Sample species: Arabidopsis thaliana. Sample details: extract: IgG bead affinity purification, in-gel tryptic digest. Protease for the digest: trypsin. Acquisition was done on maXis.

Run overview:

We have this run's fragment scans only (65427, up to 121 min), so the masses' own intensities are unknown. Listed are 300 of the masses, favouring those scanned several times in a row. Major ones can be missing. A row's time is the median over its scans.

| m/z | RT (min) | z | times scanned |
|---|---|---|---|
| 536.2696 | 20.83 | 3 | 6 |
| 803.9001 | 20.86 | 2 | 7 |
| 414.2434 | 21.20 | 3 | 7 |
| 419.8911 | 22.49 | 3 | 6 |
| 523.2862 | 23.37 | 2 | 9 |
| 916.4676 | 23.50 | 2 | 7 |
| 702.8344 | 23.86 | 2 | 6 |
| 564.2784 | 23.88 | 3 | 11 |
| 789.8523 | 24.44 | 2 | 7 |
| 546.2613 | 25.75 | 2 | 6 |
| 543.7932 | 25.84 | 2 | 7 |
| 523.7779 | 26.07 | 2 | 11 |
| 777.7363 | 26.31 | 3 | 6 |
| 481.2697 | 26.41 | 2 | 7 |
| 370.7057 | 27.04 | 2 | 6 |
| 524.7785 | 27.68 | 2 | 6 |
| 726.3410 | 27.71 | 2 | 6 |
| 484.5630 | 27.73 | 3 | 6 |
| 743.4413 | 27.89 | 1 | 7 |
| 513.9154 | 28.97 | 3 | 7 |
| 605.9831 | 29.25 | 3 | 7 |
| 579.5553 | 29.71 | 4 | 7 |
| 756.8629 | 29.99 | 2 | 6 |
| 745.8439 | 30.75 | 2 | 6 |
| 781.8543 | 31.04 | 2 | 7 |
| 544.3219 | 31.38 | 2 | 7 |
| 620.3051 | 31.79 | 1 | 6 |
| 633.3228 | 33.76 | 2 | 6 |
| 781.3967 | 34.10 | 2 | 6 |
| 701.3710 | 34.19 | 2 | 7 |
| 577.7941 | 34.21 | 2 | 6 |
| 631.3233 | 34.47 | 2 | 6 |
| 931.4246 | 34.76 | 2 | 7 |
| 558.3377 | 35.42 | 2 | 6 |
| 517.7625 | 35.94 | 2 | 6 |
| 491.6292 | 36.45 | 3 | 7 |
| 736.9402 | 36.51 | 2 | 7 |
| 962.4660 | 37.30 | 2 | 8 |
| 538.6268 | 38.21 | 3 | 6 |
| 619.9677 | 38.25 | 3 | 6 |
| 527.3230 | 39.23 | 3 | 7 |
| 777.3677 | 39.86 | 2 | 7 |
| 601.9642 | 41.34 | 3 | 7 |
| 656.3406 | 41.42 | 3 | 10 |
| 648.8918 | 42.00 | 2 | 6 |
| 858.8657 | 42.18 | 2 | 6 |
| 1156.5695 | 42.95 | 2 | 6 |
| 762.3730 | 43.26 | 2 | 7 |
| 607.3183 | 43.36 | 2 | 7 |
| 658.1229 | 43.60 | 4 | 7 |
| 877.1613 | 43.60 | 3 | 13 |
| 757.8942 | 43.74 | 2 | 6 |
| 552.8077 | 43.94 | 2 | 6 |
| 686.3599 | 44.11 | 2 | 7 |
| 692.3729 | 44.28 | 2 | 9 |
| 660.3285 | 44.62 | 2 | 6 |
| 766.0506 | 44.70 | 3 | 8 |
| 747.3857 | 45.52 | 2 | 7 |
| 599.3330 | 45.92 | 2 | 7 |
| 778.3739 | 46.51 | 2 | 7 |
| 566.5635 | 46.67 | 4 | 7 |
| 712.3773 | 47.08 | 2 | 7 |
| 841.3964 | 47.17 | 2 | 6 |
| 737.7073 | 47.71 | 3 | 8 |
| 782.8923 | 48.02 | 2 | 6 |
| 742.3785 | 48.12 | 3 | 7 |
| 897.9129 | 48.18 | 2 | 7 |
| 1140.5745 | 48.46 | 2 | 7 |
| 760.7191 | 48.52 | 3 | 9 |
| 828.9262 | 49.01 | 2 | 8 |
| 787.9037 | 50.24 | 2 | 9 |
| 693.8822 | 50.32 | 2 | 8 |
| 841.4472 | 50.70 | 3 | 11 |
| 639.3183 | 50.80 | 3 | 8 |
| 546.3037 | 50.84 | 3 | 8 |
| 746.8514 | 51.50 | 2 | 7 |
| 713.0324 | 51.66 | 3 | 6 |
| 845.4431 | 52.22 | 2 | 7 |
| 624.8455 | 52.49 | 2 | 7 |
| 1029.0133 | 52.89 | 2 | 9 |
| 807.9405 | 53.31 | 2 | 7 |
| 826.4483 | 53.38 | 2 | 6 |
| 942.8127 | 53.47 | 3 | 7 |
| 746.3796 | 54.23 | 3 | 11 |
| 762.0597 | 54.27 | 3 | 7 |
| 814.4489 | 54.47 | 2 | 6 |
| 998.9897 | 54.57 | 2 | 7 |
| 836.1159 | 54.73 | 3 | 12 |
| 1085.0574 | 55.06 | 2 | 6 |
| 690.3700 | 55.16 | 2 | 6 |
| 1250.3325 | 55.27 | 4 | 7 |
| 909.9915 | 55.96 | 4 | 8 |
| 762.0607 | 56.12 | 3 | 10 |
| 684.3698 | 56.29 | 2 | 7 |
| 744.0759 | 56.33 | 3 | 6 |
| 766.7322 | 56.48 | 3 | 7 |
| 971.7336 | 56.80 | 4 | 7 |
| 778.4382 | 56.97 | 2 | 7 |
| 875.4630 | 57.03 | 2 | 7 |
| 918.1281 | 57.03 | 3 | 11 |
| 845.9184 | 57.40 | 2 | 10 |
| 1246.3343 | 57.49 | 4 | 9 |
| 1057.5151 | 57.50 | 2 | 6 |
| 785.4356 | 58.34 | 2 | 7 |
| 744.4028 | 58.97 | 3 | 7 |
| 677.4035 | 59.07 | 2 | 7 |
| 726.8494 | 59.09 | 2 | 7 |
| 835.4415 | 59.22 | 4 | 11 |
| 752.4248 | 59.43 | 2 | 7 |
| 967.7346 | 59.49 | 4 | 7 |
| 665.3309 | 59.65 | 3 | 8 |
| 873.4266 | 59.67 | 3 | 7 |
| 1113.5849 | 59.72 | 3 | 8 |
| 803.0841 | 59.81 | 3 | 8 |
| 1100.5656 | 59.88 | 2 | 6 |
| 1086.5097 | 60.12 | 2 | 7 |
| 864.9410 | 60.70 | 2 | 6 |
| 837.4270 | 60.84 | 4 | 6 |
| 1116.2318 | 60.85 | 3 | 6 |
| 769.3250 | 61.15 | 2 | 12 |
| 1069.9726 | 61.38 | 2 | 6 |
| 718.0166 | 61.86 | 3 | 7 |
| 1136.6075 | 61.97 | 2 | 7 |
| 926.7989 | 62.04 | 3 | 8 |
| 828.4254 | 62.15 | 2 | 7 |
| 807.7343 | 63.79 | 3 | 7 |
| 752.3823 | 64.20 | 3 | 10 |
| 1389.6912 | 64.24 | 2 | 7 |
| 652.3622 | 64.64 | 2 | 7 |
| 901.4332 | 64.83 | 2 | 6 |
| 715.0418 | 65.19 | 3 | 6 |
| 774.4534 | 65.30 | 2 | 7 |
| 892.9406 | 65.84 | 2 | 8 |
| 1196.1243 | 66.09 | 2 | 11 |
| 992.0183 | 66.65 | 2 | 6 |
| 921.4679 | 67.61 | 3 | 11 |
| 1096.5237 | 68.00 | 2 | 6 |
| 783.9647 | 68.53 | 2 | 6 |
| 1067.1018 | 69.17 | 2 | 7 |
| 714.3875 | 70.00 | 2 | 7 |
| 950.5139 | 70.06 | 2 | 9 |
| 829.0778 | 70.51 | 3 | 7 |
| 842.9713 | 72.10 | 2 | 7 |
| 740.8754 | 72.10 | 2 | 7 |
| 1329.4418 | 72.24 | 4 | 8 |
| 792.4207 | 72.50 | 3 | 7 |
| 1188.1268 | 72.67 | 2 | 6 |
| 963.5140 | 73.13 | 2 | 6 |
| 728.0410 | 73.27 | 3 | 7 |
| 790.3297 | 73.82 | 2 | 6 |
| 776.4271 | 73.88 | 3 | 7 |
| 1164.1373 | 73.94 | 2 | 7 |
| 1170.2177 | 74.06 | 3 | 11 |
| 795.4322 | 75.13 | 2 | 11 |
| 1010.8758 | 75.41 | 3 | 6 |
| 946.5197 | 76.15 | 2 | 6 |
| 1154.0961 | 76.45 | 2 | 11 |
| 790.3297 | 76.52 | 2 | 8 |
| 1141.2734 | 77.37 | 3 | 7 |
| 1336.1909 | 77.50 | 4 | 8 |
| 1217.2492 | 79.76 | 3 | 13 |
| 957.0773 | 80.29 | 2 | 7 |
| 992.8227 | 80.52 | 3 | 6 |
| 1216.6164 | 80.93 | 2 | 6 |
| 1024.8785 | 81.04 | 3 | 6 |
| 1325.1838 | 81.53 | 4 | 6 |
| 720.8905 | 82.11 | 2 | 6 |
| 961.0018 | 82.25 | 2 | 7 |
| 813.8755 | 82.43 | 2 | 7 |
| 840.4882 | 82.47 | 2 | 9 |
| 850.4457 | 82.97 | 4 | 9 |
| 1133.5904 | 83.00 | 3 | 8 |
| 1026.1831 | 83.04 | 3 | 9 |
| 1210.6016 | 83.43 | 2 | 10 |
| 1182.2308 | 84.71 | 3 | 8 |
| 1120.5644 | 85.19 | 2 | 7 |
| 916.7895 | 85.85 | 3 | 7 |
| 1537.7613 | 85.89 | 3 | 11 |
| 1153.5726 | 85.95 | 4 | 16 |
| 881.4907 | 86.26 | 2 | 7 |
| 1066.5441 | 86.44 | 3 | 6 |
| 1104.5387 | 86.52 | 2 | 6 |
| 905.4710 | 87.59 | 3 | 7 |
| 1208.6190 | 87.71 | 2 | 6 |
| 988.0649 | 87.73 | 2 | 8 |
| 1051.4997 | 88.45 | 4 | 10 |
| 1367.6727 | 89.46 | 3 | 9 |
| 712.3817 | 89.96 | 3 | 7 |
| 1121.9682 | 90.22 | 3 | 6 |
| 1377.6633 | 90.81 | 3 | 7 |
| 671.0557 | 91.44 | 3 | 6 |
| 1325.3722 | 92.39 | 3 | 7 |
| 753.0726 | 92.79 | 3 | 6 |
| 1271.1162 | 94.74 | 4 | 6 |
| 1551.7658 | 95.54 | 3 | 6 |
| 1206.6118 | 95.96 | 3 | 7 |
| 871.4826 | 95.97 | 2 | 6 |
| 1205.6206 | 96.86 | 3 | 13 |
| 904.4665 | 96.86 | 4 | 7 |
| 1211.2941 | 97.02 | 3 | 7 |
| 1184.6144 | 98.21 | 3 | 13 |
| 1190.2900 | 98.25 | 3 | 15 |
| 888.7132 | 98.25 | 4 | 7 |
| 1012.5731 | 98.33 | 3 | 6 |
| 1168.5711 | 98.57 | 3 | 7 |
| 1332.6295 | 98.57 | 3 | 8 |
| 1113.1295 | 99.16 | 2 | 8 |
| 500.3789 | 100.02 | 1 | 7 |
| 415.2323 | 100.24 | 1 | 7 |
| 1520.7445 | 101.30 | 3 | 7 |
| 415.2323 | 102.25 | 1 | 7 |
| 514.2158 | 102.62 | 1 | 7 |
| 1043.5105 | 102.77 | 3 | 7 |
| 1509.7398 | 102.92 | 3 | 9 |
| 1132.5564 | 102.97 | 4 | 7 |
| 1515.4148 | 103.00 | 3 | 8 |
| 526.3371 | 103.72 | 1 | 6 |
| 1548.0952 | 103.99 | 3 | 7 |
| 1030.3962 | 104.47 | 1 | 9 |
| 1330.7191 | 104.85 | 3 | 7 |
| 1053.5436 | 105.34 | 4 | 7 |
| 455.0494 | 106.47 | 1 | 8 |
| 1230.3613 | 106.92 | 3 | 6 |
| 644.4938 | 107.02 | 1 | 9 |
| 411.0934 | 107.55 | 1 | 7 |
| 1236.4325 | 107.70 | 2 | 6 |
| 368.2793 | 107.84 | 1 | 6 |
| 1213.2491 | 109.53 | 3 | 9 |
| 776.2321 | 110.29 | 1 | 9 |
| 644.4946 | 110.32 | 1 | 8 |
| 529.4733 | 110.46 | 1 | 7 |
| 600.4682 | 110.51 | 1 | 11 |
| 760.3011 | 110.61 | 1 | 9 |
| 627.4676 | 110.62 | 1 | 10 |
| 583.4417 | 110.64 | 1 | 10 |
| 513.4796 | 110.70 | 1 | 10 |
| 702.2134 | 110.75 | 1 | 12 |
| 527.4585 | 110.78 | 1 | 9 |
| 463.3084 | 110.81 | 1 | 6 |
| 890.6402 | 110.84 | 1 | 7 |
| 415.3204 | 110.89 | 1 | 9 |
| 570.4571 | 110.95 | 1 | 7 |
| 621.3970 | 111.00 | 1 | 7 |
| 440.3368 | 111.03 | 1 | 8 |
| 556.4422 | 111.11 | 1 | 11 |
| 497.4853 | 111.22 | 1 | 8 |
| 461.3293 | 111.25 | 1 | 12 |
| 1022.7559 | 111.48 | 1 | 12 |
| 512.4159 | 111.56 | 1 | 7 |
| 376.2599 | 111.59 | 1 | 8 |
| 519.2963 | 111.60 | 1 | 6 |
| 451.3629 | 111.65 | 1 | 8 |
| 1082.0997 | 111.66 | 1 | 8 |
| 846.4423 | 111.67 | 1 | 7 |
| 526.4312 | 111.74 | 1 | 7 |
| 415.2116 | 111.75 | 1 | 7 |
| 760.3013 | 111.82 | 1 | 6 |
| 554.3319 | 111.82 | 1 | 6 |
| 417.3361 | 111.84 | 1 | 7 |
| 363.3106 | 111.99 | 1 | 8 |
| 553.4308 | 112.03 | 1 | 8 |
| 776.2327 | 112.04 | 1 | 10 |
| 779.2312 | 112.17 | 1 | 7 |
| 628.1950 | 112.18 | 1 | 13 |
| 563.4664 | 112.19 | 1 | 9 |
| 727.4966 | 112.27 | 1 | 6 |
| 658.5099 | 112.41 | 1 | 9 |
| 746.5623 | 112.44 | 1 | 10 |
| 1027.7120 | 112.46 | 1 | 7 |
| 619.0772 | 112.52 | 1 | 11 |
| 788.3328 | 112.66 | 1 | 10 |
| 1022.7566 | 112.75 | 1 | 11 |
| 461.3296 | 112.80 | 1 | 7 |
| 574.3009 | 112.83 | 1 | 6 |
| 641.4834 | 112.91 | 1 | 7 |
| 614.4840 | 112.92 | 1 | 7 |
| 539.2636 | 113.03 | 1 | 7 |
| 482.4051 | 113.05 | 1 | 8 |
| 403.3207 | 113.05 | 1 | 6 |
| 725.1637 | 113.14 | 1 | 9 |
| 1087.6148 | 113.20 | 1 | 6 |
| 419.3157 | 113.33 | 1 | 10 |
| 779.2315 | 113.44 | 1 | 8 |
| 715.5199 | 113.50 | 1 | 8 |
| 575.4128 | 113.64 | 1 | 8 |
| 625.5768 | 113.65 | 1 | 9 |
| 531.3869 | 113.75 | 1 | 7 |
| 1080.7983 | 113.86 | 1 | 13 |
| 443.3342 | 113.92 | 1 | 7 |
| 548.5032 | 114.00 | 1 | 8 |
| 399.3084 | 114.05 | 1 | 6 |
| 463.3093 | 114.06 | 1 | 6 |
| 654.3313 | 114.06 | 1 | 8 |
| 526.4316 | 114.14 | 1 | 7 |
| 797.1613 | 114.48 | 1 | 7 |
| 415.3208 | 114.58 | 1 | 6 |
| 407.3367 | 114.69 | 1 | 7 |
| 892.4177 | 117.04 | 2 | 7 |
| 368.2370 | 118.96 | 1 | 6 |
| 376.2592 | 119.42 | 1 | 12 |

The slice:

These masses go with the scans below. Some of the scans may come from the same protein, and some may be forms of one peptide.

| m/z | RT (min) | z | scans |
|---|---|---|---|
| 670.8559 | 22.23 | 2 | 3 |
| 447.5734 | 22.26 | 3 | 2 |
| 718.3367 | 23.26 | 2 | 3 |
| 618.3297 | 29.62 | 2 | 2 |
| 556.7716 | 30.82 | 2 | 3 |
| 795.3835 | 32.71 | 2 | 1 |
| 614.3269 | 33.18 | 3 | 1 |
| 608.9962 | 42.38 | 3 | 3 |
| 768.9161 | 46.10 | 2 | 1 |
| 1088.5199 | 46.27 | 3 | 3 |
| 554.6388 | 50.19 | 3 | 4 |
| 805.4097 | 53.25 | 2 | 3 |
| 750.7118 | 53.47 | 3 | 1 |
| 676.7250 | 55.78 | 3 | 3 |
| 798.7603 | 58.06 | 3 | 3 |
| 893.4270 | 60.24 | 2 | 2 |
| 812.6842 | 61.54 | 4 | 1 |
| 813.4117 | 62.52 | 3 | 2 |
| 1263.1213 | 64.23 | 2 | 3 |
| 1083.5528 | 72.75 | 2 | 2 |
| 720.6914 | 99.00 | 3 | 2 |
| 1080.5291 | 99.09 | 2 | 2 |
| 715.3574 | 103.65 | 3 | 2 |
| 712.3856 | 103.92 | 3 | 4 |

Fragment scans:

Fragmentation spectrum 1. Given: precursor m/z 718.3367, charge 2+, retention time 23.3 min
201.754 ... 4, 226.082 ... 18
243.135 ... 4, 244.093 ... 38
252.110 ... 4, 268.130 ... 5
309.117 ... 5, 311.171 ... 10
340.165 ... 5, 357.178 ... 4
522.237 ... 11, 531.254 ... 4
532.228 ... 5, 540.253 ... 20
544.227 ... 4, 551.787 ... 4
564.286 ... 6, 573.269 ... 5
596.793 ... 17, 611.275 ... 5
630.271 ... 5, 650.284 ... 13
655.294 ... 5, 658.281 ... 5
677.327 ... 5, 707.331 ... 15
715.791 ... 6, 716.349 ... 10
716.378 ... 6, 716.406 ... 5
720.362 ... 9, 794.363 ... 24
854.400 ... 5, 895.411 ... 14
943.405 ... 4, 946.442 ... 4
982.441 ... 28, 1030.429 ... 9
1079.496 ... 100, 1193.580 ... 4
Sequence: ENLPSTSGSSSVDR
How sure: 0.90
Protein: Knl1 C-terminal RWD domain-containing protein (At2g04235, F4IV62)
Peak assignments:
226.082 b2-H2O
244.093 b2
357.178 b3
540.253 y11++
596.793 y12++
707.331 y7
794.363 y8
895.411 y9
943.405 b10-NH3
982.441 y10
1030.429 b11-NH3
1079.496 y11

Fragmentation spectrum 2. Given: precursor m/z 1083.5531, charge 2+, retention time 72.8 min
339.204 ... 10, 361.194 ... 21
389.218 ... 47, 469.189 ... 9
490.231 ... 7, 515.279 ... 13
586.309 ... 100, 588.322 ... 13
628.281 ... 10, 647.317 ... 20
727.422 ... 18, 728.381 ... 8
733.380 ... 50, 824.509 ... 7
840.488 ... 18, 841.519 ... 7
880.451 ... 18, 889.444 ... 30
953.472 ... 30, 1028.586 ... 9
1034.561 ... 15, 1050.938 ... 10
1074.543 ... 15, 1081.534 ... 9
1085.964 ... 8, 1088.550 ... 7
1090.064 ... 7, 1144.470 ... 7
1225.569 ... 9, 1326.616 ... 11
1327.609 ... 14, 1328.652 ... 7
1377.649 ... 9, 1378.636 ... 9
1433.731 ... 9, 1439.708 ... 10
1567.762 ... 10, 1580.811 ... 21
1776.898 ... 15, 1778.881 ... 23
Sequence: FLQPLQLTSEEFFPQWR
How sure: 0.99
Protein: AP-2 complex subunit alpha-1 (ALPHA-ADR, Q8LPL6) (or a close relative)
Peak assignments:
339.204 internal LQP
361.194 y2
389.218 b3
586.309 y4
727.422 b6
733.380 y5
840.488 b7
880.451 y6
889.444 y14++
953.472 y15++
1028.586 b9
1074.543 prec-H2O++
1225.569 y9
1326.616 y10
1327.609 y10 13C
1433.731 b12
1439.708 y11
1567.762 y12
1580.811 b13

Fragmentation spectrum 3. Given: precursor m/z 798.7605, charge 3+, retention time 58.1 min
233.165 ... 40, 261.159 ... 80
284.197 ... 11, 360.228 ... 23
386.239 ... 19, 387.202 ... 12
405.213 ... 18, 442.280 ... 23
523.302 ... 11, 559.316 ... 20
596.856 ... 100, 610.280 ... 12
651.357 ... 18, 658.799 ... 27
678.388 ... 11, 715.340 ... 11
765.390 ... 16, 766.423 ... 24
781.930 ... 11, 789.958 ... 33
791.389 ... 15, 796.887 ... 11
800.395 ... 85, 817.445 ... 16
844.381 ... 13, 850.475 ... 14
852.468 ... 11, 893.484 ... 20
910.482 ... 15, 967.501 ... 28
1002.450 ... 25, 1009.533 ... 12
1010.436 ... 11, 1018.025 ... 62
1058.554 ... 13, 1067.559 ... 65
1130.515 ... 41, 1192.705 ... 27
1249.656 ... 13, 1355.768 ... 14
Sequence: LFVTNDAATIVNELEIQHPAAK
How sure: 0.99
Protein: T-complex protein 1 subunit theta (CCT8, Q94K05)
Peak assignments:
233.165 a2
261.159 b2
360.228 b3
386.239 y4
523.302 y5
651.357 y6
781.930 y14++
817.445 y15++
893.484 y8
910.482 y17++
967.501 y18++
1018.025 y19++
1058.554 y20-H2O++
1067.559 y20++
1249.656 y11

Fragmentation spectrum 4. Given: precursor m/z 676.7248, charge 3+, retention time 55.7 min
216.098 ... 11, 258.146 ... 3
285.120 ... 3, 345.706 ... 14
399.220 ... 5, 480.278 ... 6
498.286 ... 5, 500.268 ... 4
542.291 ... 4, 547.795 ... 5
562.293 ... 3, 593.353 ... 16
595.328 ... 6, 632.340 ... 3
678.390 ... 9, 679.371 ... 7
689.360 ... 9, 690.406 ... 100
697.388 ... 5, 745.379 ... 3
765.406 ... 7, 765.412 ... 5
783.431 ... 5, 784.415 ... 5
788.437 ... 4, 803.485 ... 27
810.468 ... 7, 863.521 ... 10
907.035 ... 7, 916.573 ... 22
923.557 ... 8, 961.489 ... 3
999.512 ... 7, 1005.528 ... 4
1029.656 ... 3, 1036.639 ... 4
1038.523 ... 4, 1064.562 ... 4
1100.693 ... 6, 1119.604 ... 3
Sequence: NTSPLTSVQALILPPAHLR
How sure: 0.90
Protein: AP-2 complex subunit alpha-1 (ALPHA-ADR, Q8LPL6) (or a close relative)
Peak assignments:
216.098 b2
285.120 b3-H2O
345.706 y6++
399.220 internal TSPL
593.353 y5
690.406 y6
803.485 y7
863.521 y16++
907.035 y17++
916.573 y8
999.512 b10
1029.656 y9
1100.693 y10

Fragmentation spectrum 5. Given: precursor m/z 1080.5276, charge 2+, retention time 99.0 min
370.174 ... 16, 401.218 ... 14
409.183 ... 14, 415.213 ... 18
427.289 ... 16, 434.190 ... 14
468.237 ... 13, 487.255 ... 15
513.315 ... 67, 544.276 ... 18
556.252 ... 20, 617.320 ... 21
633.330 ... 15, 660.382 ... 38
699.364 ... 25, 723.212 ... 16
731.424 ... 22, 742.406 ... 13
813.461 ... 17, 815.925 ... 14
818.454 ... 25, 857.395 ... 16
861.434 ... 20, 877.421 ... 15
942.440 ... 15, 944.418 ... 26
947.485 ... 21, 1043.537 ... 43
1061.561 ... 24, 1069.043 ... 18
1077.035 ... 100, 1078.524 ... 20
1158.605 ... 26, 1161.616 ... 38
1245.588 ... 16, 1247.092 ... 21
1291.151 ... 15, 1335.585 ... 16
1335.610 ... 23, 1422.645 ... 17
Sequence: DIVEELLQYLSTAEFSM[Oxidation]R
How sure: 0.90
Protein: AP-2 complex subunit alpha-1 (ALPHA-ADR, Q8LPL6) (or a close relative)
Peak assignments:
409.183 y3
556.252 y4
699.364 b6
857.395 y7
944.418 y8

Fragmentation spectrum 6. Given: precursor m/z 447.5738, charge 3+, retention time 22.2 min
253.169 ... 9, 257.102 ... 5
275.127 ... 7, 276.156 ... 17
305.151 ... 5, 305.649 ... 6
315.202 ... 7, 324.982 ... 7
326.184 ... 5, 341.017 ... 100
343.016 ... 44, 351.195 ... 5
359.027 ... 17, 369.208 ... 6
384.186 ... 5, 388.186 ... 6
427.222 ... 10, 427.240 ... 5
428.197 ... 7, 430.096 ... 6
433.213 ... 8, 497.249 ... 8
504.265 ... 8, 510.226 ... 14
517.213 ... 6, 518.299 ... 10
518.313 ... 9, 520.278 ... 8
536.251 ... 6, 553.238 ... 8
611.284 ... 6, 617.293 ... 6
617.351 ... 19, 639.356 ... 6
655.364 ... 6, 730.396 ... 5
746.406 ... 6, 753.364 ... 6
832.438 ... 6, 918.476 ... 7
Sequence: TPTSSHLLVEEK
How sure: 0.90
Protein: Knl1 C-terminal RWD domain-containing protein (At2g04235, F4IV62)
Peak assignments:
276.156 y2
504.265 y4
611.284 b6
617.351 y5

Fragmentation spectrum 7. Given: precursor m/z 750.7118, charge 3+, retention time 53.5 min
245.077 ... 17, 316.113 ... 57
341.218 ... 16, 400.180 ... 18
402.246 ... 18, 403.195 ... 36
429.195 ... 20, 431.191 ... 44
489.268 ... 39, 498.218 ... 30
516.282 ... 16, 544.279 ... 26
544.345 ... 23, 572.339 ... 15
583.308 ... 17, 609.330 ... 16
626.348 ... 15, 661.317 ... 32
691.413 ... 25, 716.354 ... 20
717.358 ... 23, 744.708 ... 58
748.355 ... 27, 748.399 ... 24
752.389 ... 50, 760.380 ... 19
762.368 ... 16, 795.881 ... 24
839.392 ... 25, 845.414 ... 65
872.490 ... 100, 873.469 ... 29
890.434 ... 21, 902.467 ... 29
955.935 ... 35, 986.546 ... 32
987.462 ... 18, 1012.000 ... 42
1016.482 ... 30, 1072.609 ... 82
Sequence: QVGYIVTSC[Carbamidomethyl]LLNENHDFLK
How sure: 0.60
Protein: AP-2 complex subunit alpha-1 (ALPHA-ADR, Q8LPL6) (or a close relative), if the peptide is right
Peak assignments:
341.218 internal LLN
431.191 b4-NH3
544.279 b5-NH3
744.708 prec-H2O+++
795.881 y13++
845.414 y14++
987.462 b17-NH3++
1012.000 y17++
1016.482 y8
Further peaks fit a co-eluting peptide: GDINILLVGDPGTSK (2+), giving b4 400.180, y5 489.268, b6 626.348, y7 661.317, y8 760.380, y9 873.469, y10 986.546

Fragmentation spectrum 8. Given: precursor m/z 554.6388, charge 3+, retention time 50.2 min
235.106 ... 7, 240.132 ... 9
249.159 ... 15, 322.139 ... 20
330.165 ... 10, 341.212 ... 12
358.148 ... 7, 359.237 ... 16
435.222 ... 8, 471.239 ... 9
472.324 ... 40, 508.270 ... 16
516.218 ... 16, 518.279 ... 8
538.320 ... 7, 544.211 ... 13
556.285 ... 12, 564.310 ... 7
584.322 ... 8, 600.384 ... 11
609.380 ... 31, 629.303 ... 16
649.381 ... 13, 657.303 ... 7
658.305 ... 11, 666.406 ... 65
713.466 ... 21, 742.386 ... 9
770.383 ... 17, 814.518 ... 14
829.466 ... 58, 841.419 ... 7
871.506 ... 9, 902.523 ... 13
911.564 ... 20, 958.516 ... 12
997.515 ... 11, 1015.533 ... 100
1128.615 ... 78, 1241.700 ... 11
Sequence: VSAYILGEYGHLLAR
How sure: 0.99
Protein: AP-2 complex subunit alpha-1 (ALPHA-ADR, Q8LPL6) (or a close relative)
Peak assignments:
235.106 internal AY
240.132 b3-H2O
322.139 internal SAY
359.237 y3
435.222 internal SAYI
471.239 y8-NH3++
472.324 y4
508.270 y9++
609.380 y5
649.381 y6-NH3
666.406 y6
829.466 y7
958.516 y8
997.515 y9-H2O
1015.533 y9
1128.615 y10
1241.700 y11

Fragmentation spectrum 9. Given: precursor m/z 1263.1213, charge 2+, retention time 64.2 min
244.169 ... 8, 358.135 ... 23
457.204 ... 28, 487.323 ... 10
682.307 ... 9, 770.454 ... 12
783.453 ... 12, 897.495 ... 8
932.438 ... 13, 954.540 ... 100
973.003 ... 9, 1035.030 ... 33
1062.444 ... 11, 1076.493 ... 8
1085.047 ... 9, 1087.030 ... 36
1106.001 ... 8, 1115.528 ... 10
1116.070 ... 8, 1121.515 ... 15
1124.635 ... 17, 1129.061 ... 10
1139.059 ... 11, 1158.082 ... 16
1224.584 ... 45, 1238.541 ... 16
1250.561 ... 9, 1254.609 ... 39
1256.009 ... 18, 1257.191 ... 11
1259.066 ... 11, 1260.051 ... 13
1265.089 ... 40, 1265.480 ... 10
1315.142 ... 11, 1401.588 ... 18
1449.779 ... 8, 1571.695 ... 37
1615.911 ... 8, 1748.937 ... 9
Sequence: NQDVPQEYTYYGIPSPWLQVK
How sure: 0.90
Protein: AP-2 complex subunit alpha-1 (ALPHA-ADR, Q8LPL6) (or a close relative)
Peak assignments:
358.135 b3
457.204 b4
487.323 y4
682.307 b6
770.454 y6
954.540 y8
1035.030 y17++
1124.635 y10
1238.541 b10
1254.609 prec-NH3++
1401.588 b11
1571.695 b13

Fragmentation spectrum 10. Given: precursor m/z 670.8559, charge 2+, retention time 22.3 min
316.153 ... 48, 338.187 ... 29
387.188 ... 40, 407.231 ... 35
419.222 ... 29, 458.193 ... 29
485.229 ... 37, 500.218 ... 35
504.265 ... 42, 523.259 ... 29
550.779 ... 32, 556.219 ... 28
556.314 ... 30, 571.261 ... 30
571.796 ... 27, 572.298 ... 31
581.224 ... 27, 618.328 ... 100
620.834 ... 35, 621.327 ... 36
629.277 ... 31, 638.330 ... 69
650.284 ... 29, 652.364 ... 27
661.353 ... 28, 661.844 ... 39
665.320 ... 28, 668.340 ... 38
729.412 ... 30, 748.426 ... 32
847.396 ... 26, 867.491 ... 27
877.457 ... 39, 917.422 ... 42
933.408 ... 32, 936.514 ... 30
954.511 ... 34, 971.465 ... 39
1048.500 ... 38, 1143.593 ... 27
Sequence: TPTSSHLLVEEK
How sure: 0.90
Protein: Knl1 C-terminal RWD domain-containing protein (At2g04235, F4IV62)
Peak assignments:
387.188 b4
419.222 b8++
504.265 y4
571.796 y10++
572.298 y10++ 13C
661.844 prec-H2O++
867.491 y7
936.514 b9
954.511 y8

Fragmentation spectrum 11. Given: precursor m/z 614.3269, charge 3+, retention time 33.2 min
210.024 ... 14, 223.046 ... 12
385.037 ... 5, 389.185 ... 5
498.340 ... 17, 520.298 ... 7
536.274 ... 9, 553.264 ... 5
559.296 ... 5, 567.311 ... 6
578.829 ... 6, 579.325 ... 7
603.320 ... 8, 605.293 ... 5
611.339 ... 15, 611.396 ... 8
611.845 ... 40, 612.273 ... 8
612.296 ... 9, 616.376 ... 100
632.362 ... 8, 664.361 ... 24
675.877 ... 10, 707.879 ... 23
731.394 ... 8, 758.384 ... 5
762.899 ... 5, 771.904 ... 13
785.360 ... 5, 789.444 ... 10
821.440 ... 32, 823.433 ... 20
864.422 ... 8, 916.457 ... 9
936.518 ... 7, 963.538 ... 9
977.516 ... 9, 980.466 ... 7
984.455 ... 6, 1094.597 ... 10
Sequence: AQVQSPLEVM[Oxidation]NIRPSR
How sure: 0.90
Protein: AP-2 complex subunit alpha-1 (ALPHA-ADR, Q8LPL6) (or a close relative)
Peak assignments:
559.296 y9++
632.362 y11-CH4SO++
664.361 y11++
675.877 y12-CH4SO++
707.879 y12++
762.899 y13-H2O++
771.904 y13++
789.444 y14-CH4SO++
821.440 y14++

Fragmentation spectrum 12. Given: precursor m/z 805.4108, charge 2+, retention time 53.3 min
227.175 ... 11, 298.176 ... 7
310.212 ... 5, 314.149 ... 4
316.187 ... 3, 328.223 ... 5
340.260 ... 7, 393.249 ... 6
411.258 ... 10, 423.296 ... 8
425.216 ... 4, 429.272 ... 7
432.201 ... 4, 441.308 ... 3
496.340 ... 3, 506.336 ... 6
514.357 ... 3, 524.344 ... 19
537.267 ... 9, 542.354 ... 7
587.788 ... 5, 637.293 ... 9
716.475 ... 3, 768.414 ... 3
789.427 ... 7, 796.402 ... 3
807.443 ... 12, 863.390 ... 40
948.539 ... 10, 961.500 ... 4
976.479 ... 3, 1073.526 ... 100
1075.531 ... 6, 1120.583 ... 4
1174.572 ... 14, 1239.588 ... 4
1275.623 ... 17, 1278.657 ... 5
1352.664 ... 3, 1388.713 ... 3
Sequence: MTVGTGDPTLTFELK
How sure: 0.60
Protein: AP-2 complex subunit alpha-1 (ALPHA-ADR, Q8LPL6), if the peptide is right
Peak assignments:
314.149 b3-H2O
796.402 prec-H2O++
948.539 y8
1120.583 y10
1278.657 y12

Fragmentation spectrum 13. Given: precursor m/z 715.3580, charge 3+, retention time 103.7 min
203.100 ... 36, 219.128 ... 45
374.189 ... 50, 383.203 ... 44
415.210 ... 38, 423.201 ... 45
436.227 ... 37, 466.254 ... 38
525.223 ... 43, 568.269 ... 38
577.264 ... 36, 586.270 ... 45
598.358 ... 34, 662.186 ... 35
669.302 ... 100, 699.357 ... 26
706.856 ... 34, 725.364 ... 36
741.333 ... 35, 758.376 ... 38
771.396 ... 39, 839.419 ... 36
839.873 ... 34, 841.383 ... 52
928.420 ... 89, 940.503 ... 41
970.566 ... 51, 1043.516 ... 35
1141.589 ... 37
Sequence: DIVEELLQYLSTAEFSMR
How sure: 0.90
Protein: AP-2 complex subunit alpha-1 (ALPHA-ADR, Q8LPL6) (or a close relative)
Peak assignments:
568.269 b5-H2O
586.270 b5
669.302 y5
699.357 b6
771.396 y13-NH3++
841.383 y7
928.420 y8
940.503 b8

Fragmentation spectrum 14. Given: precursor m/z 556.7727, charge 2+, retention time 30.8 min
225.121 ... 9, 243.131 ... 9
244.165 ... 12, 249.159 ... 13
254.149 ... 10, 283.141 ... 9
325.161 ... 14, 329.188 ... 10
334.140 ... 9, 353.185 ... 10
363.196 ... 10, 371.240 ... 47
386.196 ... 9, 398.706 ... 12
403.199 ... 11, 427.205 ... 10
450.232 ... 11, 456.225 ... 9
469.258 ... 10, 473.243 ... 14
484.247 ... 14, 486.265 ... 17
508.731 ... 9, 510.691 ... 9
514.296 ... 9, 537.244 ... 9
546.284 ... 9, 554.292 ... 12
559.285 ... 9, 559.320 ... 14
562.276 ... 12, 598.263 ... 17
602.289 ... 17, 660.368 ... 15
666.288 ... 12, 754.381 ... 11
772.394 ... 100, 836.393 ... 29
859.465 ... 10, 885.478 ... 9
Sequence: YLGLENM[Oxidation]TR
How sure: 0.90
Protein: AP-2 complex subunit alpha-1 (ALPHA-ADR, Q8LPL6) (or a close relative)
Peak assignments:
249.159 a2
473.243 y4-CH4SO
537.244 y4
602.289 y5-CH4SO
666.288 y5
772.394 y7-CH4SO
836.393 y7
885.478 y8-CH4SO

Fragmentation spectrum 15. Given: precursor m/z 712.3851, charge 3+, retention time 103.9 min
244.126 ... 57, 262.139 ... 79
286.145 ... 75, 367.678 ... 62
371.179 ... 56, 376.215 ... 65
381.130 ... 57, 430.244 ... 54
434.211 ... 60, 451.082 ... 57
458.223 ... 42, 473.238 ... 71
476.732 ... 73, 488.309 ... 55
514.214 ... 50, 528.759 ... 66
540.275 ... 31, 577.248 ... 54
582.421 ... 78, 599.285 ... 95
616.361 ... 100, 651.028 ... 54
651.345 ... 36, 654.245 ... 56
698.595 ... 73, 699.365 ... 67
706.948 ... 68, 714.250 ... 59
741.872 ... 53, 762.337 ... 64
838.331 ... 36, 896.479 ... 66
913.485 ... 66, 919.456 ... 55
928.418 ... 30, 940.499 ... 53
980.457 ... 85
Sequence: FAPDLSWYVDVILQLIDK
How sure: 0.60
Protein: AP-2 complex subunit alpha-1 (ALPHA-ADR, Q8LPL6) (or a close relative), if the peptide is right
Peak assignments:
244.126 y2-H2O
262.139 y2
488.309 y4
616.361 y5
980.457 b8

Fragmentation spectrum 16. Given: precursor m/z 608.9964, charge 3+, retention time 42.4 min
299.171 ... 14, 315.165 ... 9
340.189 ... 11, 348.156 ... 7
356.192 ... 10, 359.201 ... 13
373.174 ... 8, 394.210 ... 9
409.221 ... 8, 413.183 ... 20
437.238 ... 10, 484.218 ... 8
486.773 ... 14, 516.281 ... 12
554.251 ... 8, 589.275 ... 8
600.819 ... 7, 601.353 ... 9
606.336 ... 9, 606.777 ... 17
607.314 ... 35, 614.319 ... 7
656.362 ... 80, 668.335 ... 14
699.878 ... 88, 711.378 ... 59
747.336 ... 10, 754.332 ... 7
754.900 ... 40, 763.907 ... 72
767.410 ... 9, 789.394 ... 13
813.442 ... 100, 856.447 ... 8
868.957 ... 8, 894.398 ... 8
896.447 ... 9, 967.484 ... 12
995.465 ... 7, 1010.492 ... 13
Relative to scan 11, the neutral mass is about 15.99 Da lighter. Moved by the same mass, divided by the ion's charge: scan 11's y11++ to 656.362, y12++ to 699.878, y13++ to 763.907, y14++ to 813.442.
Sequence: AQVQSPLEVMNIRPSR
How sure: 0.90
Protein: AP-2 complex subunit alpha-1 (ALPHA-ADR, Q8LPL6) (or a close relative)
Peak assignments:
299.171 b3
315.165 internal VQS
356.192 internal QVQ
359.201 y3
409.221 b4-H2O
437.238 y7++
486.773 y8++
656.362 y11++
699.878 y12++
754.900 y13-H2O++
763.907 y13++
813.442 y14++
856.447 y7-NH3
868.957 y15-NH3++

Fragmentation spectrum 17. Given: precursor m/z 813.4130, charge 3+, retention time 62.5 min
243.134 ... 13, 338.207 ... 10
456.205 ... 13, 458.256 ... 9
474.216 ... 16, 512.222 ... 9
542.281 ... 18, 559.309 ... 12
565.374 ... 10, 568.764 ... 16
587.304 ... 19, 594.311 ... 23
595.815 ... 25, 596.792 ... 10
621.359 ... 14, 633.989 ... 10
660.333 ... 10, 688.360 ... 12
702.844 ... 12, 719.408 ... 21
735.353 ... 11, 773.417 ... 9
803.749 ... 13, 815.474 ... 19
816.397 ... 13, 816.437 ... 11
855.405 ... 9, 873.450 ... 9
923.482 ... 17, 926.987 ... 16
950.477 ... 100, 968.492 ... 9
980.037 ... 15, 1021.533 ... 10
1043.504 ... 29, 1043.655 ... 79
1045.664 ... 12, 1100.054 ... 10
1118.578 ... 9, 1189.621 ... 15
Sequence: GIPDQHSC[Carbamidomethyl]GALIPAVDISDVFAR
How sure: 0.90
Protein: Knl1 C-terminal RWD domain-containing protein (At2g04235, F4IV62)
Peak assignments:
512.222 b10++
568.764 b11++
735.353 b7
816.397 b16++
1021.533 y9
1189.621 y11

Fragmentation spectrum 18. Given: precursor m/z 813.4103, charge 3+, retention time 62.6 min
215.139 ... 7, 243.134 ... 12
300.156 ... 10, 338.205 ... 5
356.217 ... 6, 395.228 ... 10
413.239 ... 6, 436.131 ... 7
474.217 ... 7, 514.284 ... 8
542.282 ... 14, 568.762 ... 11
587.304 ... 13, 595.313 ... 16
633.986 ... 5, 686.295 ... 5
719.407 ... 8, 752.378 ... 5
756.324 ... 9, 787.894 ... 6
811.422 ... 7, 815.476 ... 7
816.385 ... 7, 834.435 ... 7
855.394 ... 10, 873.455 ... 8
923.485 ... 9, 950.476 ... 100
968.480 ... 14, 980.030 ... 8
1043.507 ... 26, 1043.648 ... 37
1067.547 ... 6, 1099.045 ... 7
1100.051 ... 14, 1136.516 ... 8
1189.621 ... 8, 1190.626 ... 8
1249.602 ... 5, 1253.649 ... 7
Sequence: GIPDQHSC[Carbamidomethyl]GALIPAVDISDVFAR
How sure: 0.60
Protein: Knl1 C-terminal RWD domain-containing protein (At2g04235, F4IV62), if the peptide is right
Peak assignments:
568.762 b11++
595.313 y11++
1136.516 b11
1189.621 y11
1190.626 y11 13C
1249.602 b12

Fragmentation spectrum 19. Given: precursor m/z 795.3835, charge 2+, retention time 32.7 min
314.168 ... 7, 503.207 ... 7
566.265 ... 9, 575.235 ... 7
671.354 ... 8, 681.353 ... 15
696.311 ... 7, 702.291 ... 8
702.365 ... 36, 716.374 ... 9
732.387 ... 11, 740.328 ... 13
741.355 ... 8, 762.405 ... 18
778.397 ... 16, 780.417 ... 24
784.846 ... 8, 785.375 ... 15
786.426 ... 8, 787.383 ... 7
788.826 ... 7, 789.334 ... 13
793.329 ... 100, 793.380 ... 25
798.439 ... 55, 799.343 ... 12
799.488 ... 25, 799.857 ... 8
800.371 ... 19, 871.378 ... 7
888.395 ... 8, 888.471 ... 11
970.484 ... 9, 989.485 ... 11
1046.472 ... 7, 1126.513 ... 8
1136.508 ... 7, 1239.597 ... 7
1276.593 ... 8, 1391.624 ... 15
Sequence: VVDSN[Deamidated]GESVPLSEEK
How sure: 0.60
Protein: Putative calcium-transporting ATPase 11, plasma membrane-type (ACA11, Q9M2L4), if the peptide is right
Peak assignments:
314.168 b3
696.311 y13++
702.291 b7
702.365 y6
789.334 b8
871.378 b9-NH3
888.395 b9
888.471 y8
1276.593 y12
1391.624 y13

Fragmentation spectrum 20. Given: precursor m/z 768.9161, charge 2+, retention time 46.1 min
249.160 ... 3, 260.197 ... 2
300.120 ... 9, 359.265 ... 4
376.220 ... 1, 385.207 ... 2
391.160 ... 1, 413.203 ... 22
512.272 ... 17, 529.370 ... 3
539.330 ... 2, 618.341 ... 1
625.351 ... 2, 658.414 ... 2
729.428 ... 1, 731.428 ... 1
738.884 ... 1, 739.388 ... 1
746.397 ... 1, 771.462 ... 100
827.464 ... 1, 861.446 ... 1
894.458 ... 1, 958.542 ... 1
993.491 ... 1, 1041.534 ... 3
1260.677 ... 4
Sequence: YIGGSNTLLEITQK
How sure: 0.90
Protein: Knl1 C-terminal RWD domain-containing protein (At2g04235, F4IV62)
Peak assignments:
249.160 a2
376.220 y3
618.341 y5
731.428 y6
1260.677 y12

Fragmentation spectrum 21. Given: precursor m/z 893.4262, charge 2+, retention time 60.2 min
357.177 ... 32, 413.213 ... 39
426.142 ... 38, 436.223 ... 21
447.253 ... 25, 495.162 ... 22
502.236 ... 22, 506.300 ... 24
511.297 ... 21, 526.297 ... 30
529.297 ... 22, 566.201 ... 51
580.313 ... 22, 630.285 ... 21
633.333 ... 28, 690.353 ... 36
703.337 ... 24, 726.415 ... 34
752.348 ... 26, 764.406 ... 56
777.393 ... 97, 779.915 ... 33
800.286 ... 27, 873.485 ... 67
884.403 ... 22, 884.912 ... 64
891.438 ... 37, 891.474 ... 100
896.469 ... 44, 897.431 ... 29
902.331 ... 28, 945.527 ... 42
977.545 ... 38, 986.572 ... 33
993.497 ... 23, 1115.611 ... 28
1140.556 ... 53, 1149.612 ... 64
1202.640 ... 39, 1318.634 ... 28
Sequence: [Gln->pyro-Glu]-QPGC[Carbamidomethyl]SASELFSILHEK
How sure: 0.99
Protein: AP-2 complex subunit alpha-1 (ALPHA-ADR, Q8LPL6) (or a close relative)
Peak assignments:
413.213 y3
426.142 b4
495.162 b5-H2O
526.297 y4
566.201 b6-H2O
726.415 y6
752.348 y13-NH3++
800.286 b8
873.485 y7
884.912 prec-NH3++
986.572 y8
1115.611 y9
1202.640 y10

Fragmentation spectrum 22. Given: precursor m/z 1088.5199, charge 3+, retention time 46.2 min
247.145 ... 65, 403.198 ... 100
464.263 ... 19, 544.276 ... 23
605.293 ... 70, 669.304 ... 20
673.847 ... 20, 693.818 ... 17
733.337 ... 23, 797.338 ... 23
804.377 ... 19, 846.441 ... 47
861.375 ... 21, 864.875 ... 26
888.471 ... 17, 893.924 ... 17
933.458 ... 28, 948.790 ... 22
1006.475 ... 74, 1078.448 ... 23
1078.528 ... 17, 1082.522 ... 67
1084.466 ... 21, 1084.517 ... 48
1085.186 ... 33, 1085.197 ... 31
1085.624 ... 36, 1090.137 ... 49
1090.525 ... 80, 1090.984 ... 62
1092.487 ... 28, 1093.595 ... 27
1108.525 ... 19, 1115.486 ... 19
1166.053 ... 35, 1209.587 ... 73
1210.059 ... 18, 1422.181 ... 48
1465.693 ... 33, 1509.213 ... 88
Sequence: FVSSPTNLSNATTSASENFVPLQDQEQHSK
How sure: 0.60
Protein: Knl1 C-terminal RWD domain-containing protein (At2g04235, F4IV62), if the peptide is right
Peak assignments:
247.145 b2
403.198 b4-H2O
605.293 y10++
846.441 b8
933.458 b9
1006.475 y28+++
1082.522 prec-H2O+++
1166.053 y21++
1209.587 y10
1422.181 y26++
1465.693 y27++
1509.213 y28++

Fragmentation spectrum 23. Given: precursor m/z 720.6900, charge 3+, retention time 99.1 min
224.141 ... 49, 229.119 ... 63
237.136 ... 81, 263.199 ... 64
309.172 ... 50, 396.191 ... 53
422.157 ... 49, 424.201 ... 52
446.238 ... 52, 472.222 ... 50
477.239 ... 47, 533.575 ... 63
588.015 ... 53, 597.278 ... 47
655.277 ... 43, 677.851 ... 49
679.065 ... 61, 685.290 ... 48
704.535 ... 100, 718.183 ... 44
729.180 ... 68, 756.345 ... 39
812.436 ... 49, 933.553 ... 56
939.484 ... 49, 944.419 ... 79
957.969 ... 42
Sequence: DIVEELLQYLSTAEFSM[Oxidation]R
How sure: 0.90
Protein: AP-2 complex subunit alpha-1 (ALPHA-ADR, Q8LPL6) (or a close relative)
Peak assignments:
229.119 b2
685.290 y5
756.345 y6
812.436 b7
944.419 y8
957.969 y16-NH3++

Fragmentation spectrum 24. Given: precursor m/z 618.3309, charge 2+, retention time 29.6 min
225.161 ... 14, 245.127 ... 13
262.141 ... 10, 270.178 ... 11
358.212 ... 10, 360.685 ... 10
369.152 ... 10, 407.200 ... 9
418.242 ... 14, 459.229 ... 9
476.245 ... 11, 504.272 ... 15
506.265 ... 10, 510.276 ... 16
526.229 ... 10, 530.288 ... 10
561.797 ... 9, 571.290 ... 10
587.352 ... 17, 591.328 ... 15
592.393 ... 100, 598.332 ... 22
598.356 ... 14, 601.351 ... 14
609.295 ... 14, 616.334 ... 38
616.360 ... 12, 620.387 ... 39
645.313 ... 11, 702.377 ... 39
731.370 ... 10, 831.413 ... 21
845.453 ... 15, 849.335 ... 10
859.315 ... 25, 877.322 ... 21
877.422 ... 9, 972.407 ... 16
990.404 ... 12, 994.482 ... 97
Sequence: no peptide assigned

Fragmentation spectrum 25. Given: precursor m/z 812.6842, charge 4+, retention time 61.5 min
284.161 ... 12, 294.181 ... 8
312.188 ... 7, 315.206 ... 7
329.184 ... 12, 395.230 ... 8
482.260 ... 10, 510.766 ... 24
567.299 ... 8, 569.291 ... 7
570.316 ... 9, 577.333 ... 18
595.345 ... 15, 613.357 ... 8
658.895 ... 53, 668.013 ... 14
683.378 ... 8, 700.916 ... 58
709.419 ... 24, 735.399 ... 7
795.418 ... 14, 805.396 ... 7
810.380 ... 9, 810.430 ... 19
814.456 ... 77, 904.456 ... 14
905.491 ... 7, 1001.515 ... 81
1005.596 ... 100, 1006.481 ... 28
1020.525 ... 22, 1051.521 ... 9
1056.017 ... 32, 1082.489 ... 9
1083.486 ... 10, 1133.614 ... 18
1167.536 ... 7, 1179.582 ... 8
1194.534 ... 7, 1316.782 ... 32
Sequence: WVQHLAGIDILPEVSPVLLGQEAHNTDPAK
How sure: 0.90
Protein: hypothetical protein (AT9943_LOCUS21133, A0A7G2FK17)
Peak assignments:
284.161 internal VSP
315.206 y3
510.766 b9++
668.013 y19+++
735.399 b6
795.418 y15++
905.491 b8
1001.515 y19++
1020.525 b9
1133.614 b10
1167.536 y11

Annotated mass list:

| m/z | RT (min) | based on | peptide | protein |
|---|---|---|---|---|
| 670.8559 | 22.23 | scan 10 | TPTSSHLLVEEK | Knl1 C-terminal RWD domain-containing protein (F4IV62) |
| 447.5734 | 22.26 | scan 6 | TPTSSHLLVEEK | Knl1 C-terminal RWD domain-containing protein (F4IV62) |
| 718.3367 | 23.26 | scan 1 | ENLPSTSGSSSVDR | Knl1 C-terminal RWD domain-containing protein (F4IV62) |
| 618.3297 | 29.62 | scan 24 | unknown | - |
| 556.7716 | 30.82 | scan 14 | YLGLENM[Oxidation]TR | ALPHA-ADR (or a close relative) |
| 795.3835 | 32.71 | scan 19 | VVDSN[Deamidated]GESVPLSEEK (uncertain) | ACA11, if the peptide is right |
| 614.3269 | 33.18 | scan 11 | AQVQSPLEVM[Oxidation]NIRPSR | ALPHA-ADR (or a close relative) |
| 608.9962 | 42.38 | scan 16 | AQVQSPLEVMNIRPSR | ALPHA-ADR (or a close relative) |
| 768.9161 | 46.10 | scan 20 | YIGGSNTLLEITQK | Knl1 C-terminal RWD domain-containing protein (F4IV62) |
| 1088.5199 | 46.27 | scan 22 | FVSSPTNLSNATTSASENFVPLQDQEQHSK (uncertain) | Knl1 C-terminal RWD domain-containing protein (F4IV62), if the peptide is right |
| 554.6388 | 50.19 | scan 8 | VSAYILGEYGHLLAR | ALPHA-ADR (or a close relative) |
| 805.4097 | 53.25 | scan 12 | MTVGTGDPTLTFELK (uncertain) | ALPHA-ADR, if the peptide is right |
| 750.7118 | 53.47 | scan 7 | QVGYIVTSC[Carbamidomethyl]LLNENHDFLK (uncertain) | ALPHA-ADR (or a close relative), if the peptide is right |
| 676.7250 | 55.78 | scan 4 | NTSPLTSVQALILPPAHLR | ALPHA-ADR (or a close relative) |
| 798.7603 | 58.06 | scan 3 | LFVTNDAATIVNELEIQHPAAK | CCT8 |
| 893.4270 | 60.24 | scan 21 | [Gln->pyro-Glu]-QPGC[Carbamidomethyl]SASELFSILHEK | ALPHA-ADR (or a close relative) |
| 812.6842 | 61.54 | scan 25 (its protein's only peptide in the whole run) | WVQHLAGIDILPEVSPVLLGQEAHNTDPAK | hypothetical protein (A0A7G2FK17) (rests on one peptide) |
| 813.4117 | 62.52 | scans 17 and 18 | GIPDQHSC[Carbamidomethyl]GALIPAVDISDVFAR | Knl1 C-terminal RWD domain-containing protein (F4IV62) |
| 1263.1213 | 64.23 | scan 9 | NQDVPQEYTYYGIPSPWLQVK | ALPHA-ADR (or a close relative) |
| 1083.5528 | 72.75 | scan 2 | FLQPLQLTSEEFFPQWR | ALPHA-ADR (or a close relative) |
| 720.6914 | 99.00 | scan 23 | DIVEELLQYLSTAEFSM[Oxidation]R | ALPHA-ADR (or a close relative) |
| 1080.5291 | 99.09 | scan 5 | DIVEELLQYLSTAEFSM[Oxidation]R | ALPHA-ADR (or a close relative) |
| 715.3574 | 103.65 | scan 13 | DIVEELLQYLSTAEFSMR | ALPHA-ADR (or a close relative) |
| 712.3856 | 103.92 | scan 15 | FAPDLSWYVDVILQLIDK (uncertain) | ALPHA-ADR (or a close relative), if the peptide is right |

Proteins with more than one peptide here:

- Scans 1, 6, 10, 17 and 20: 4 peptides of Knl1 C-terminal RWD domain-containing protein (At2g04235, F4IV62). These scans cover residues 208-219, 576-598, 760-773 and 1114-1127 of its 1253 residues. Scans 18 and 22 may belong here too.
- Scans 2, 4, 5, 8, 9, 11, 13, 14, 16, 21 and 23: 8 peptides of AP-2 complex subunit alpha-1 (ALPHA-ADR, Q8LPL6). These scans cover residues 233-253, 337-345, 393-410, 488-518, 780-798, 812-827 and 856-872 of its 1012 residues. Each could also come from a close relative. Scans 7, 12 and 15 may belong here too.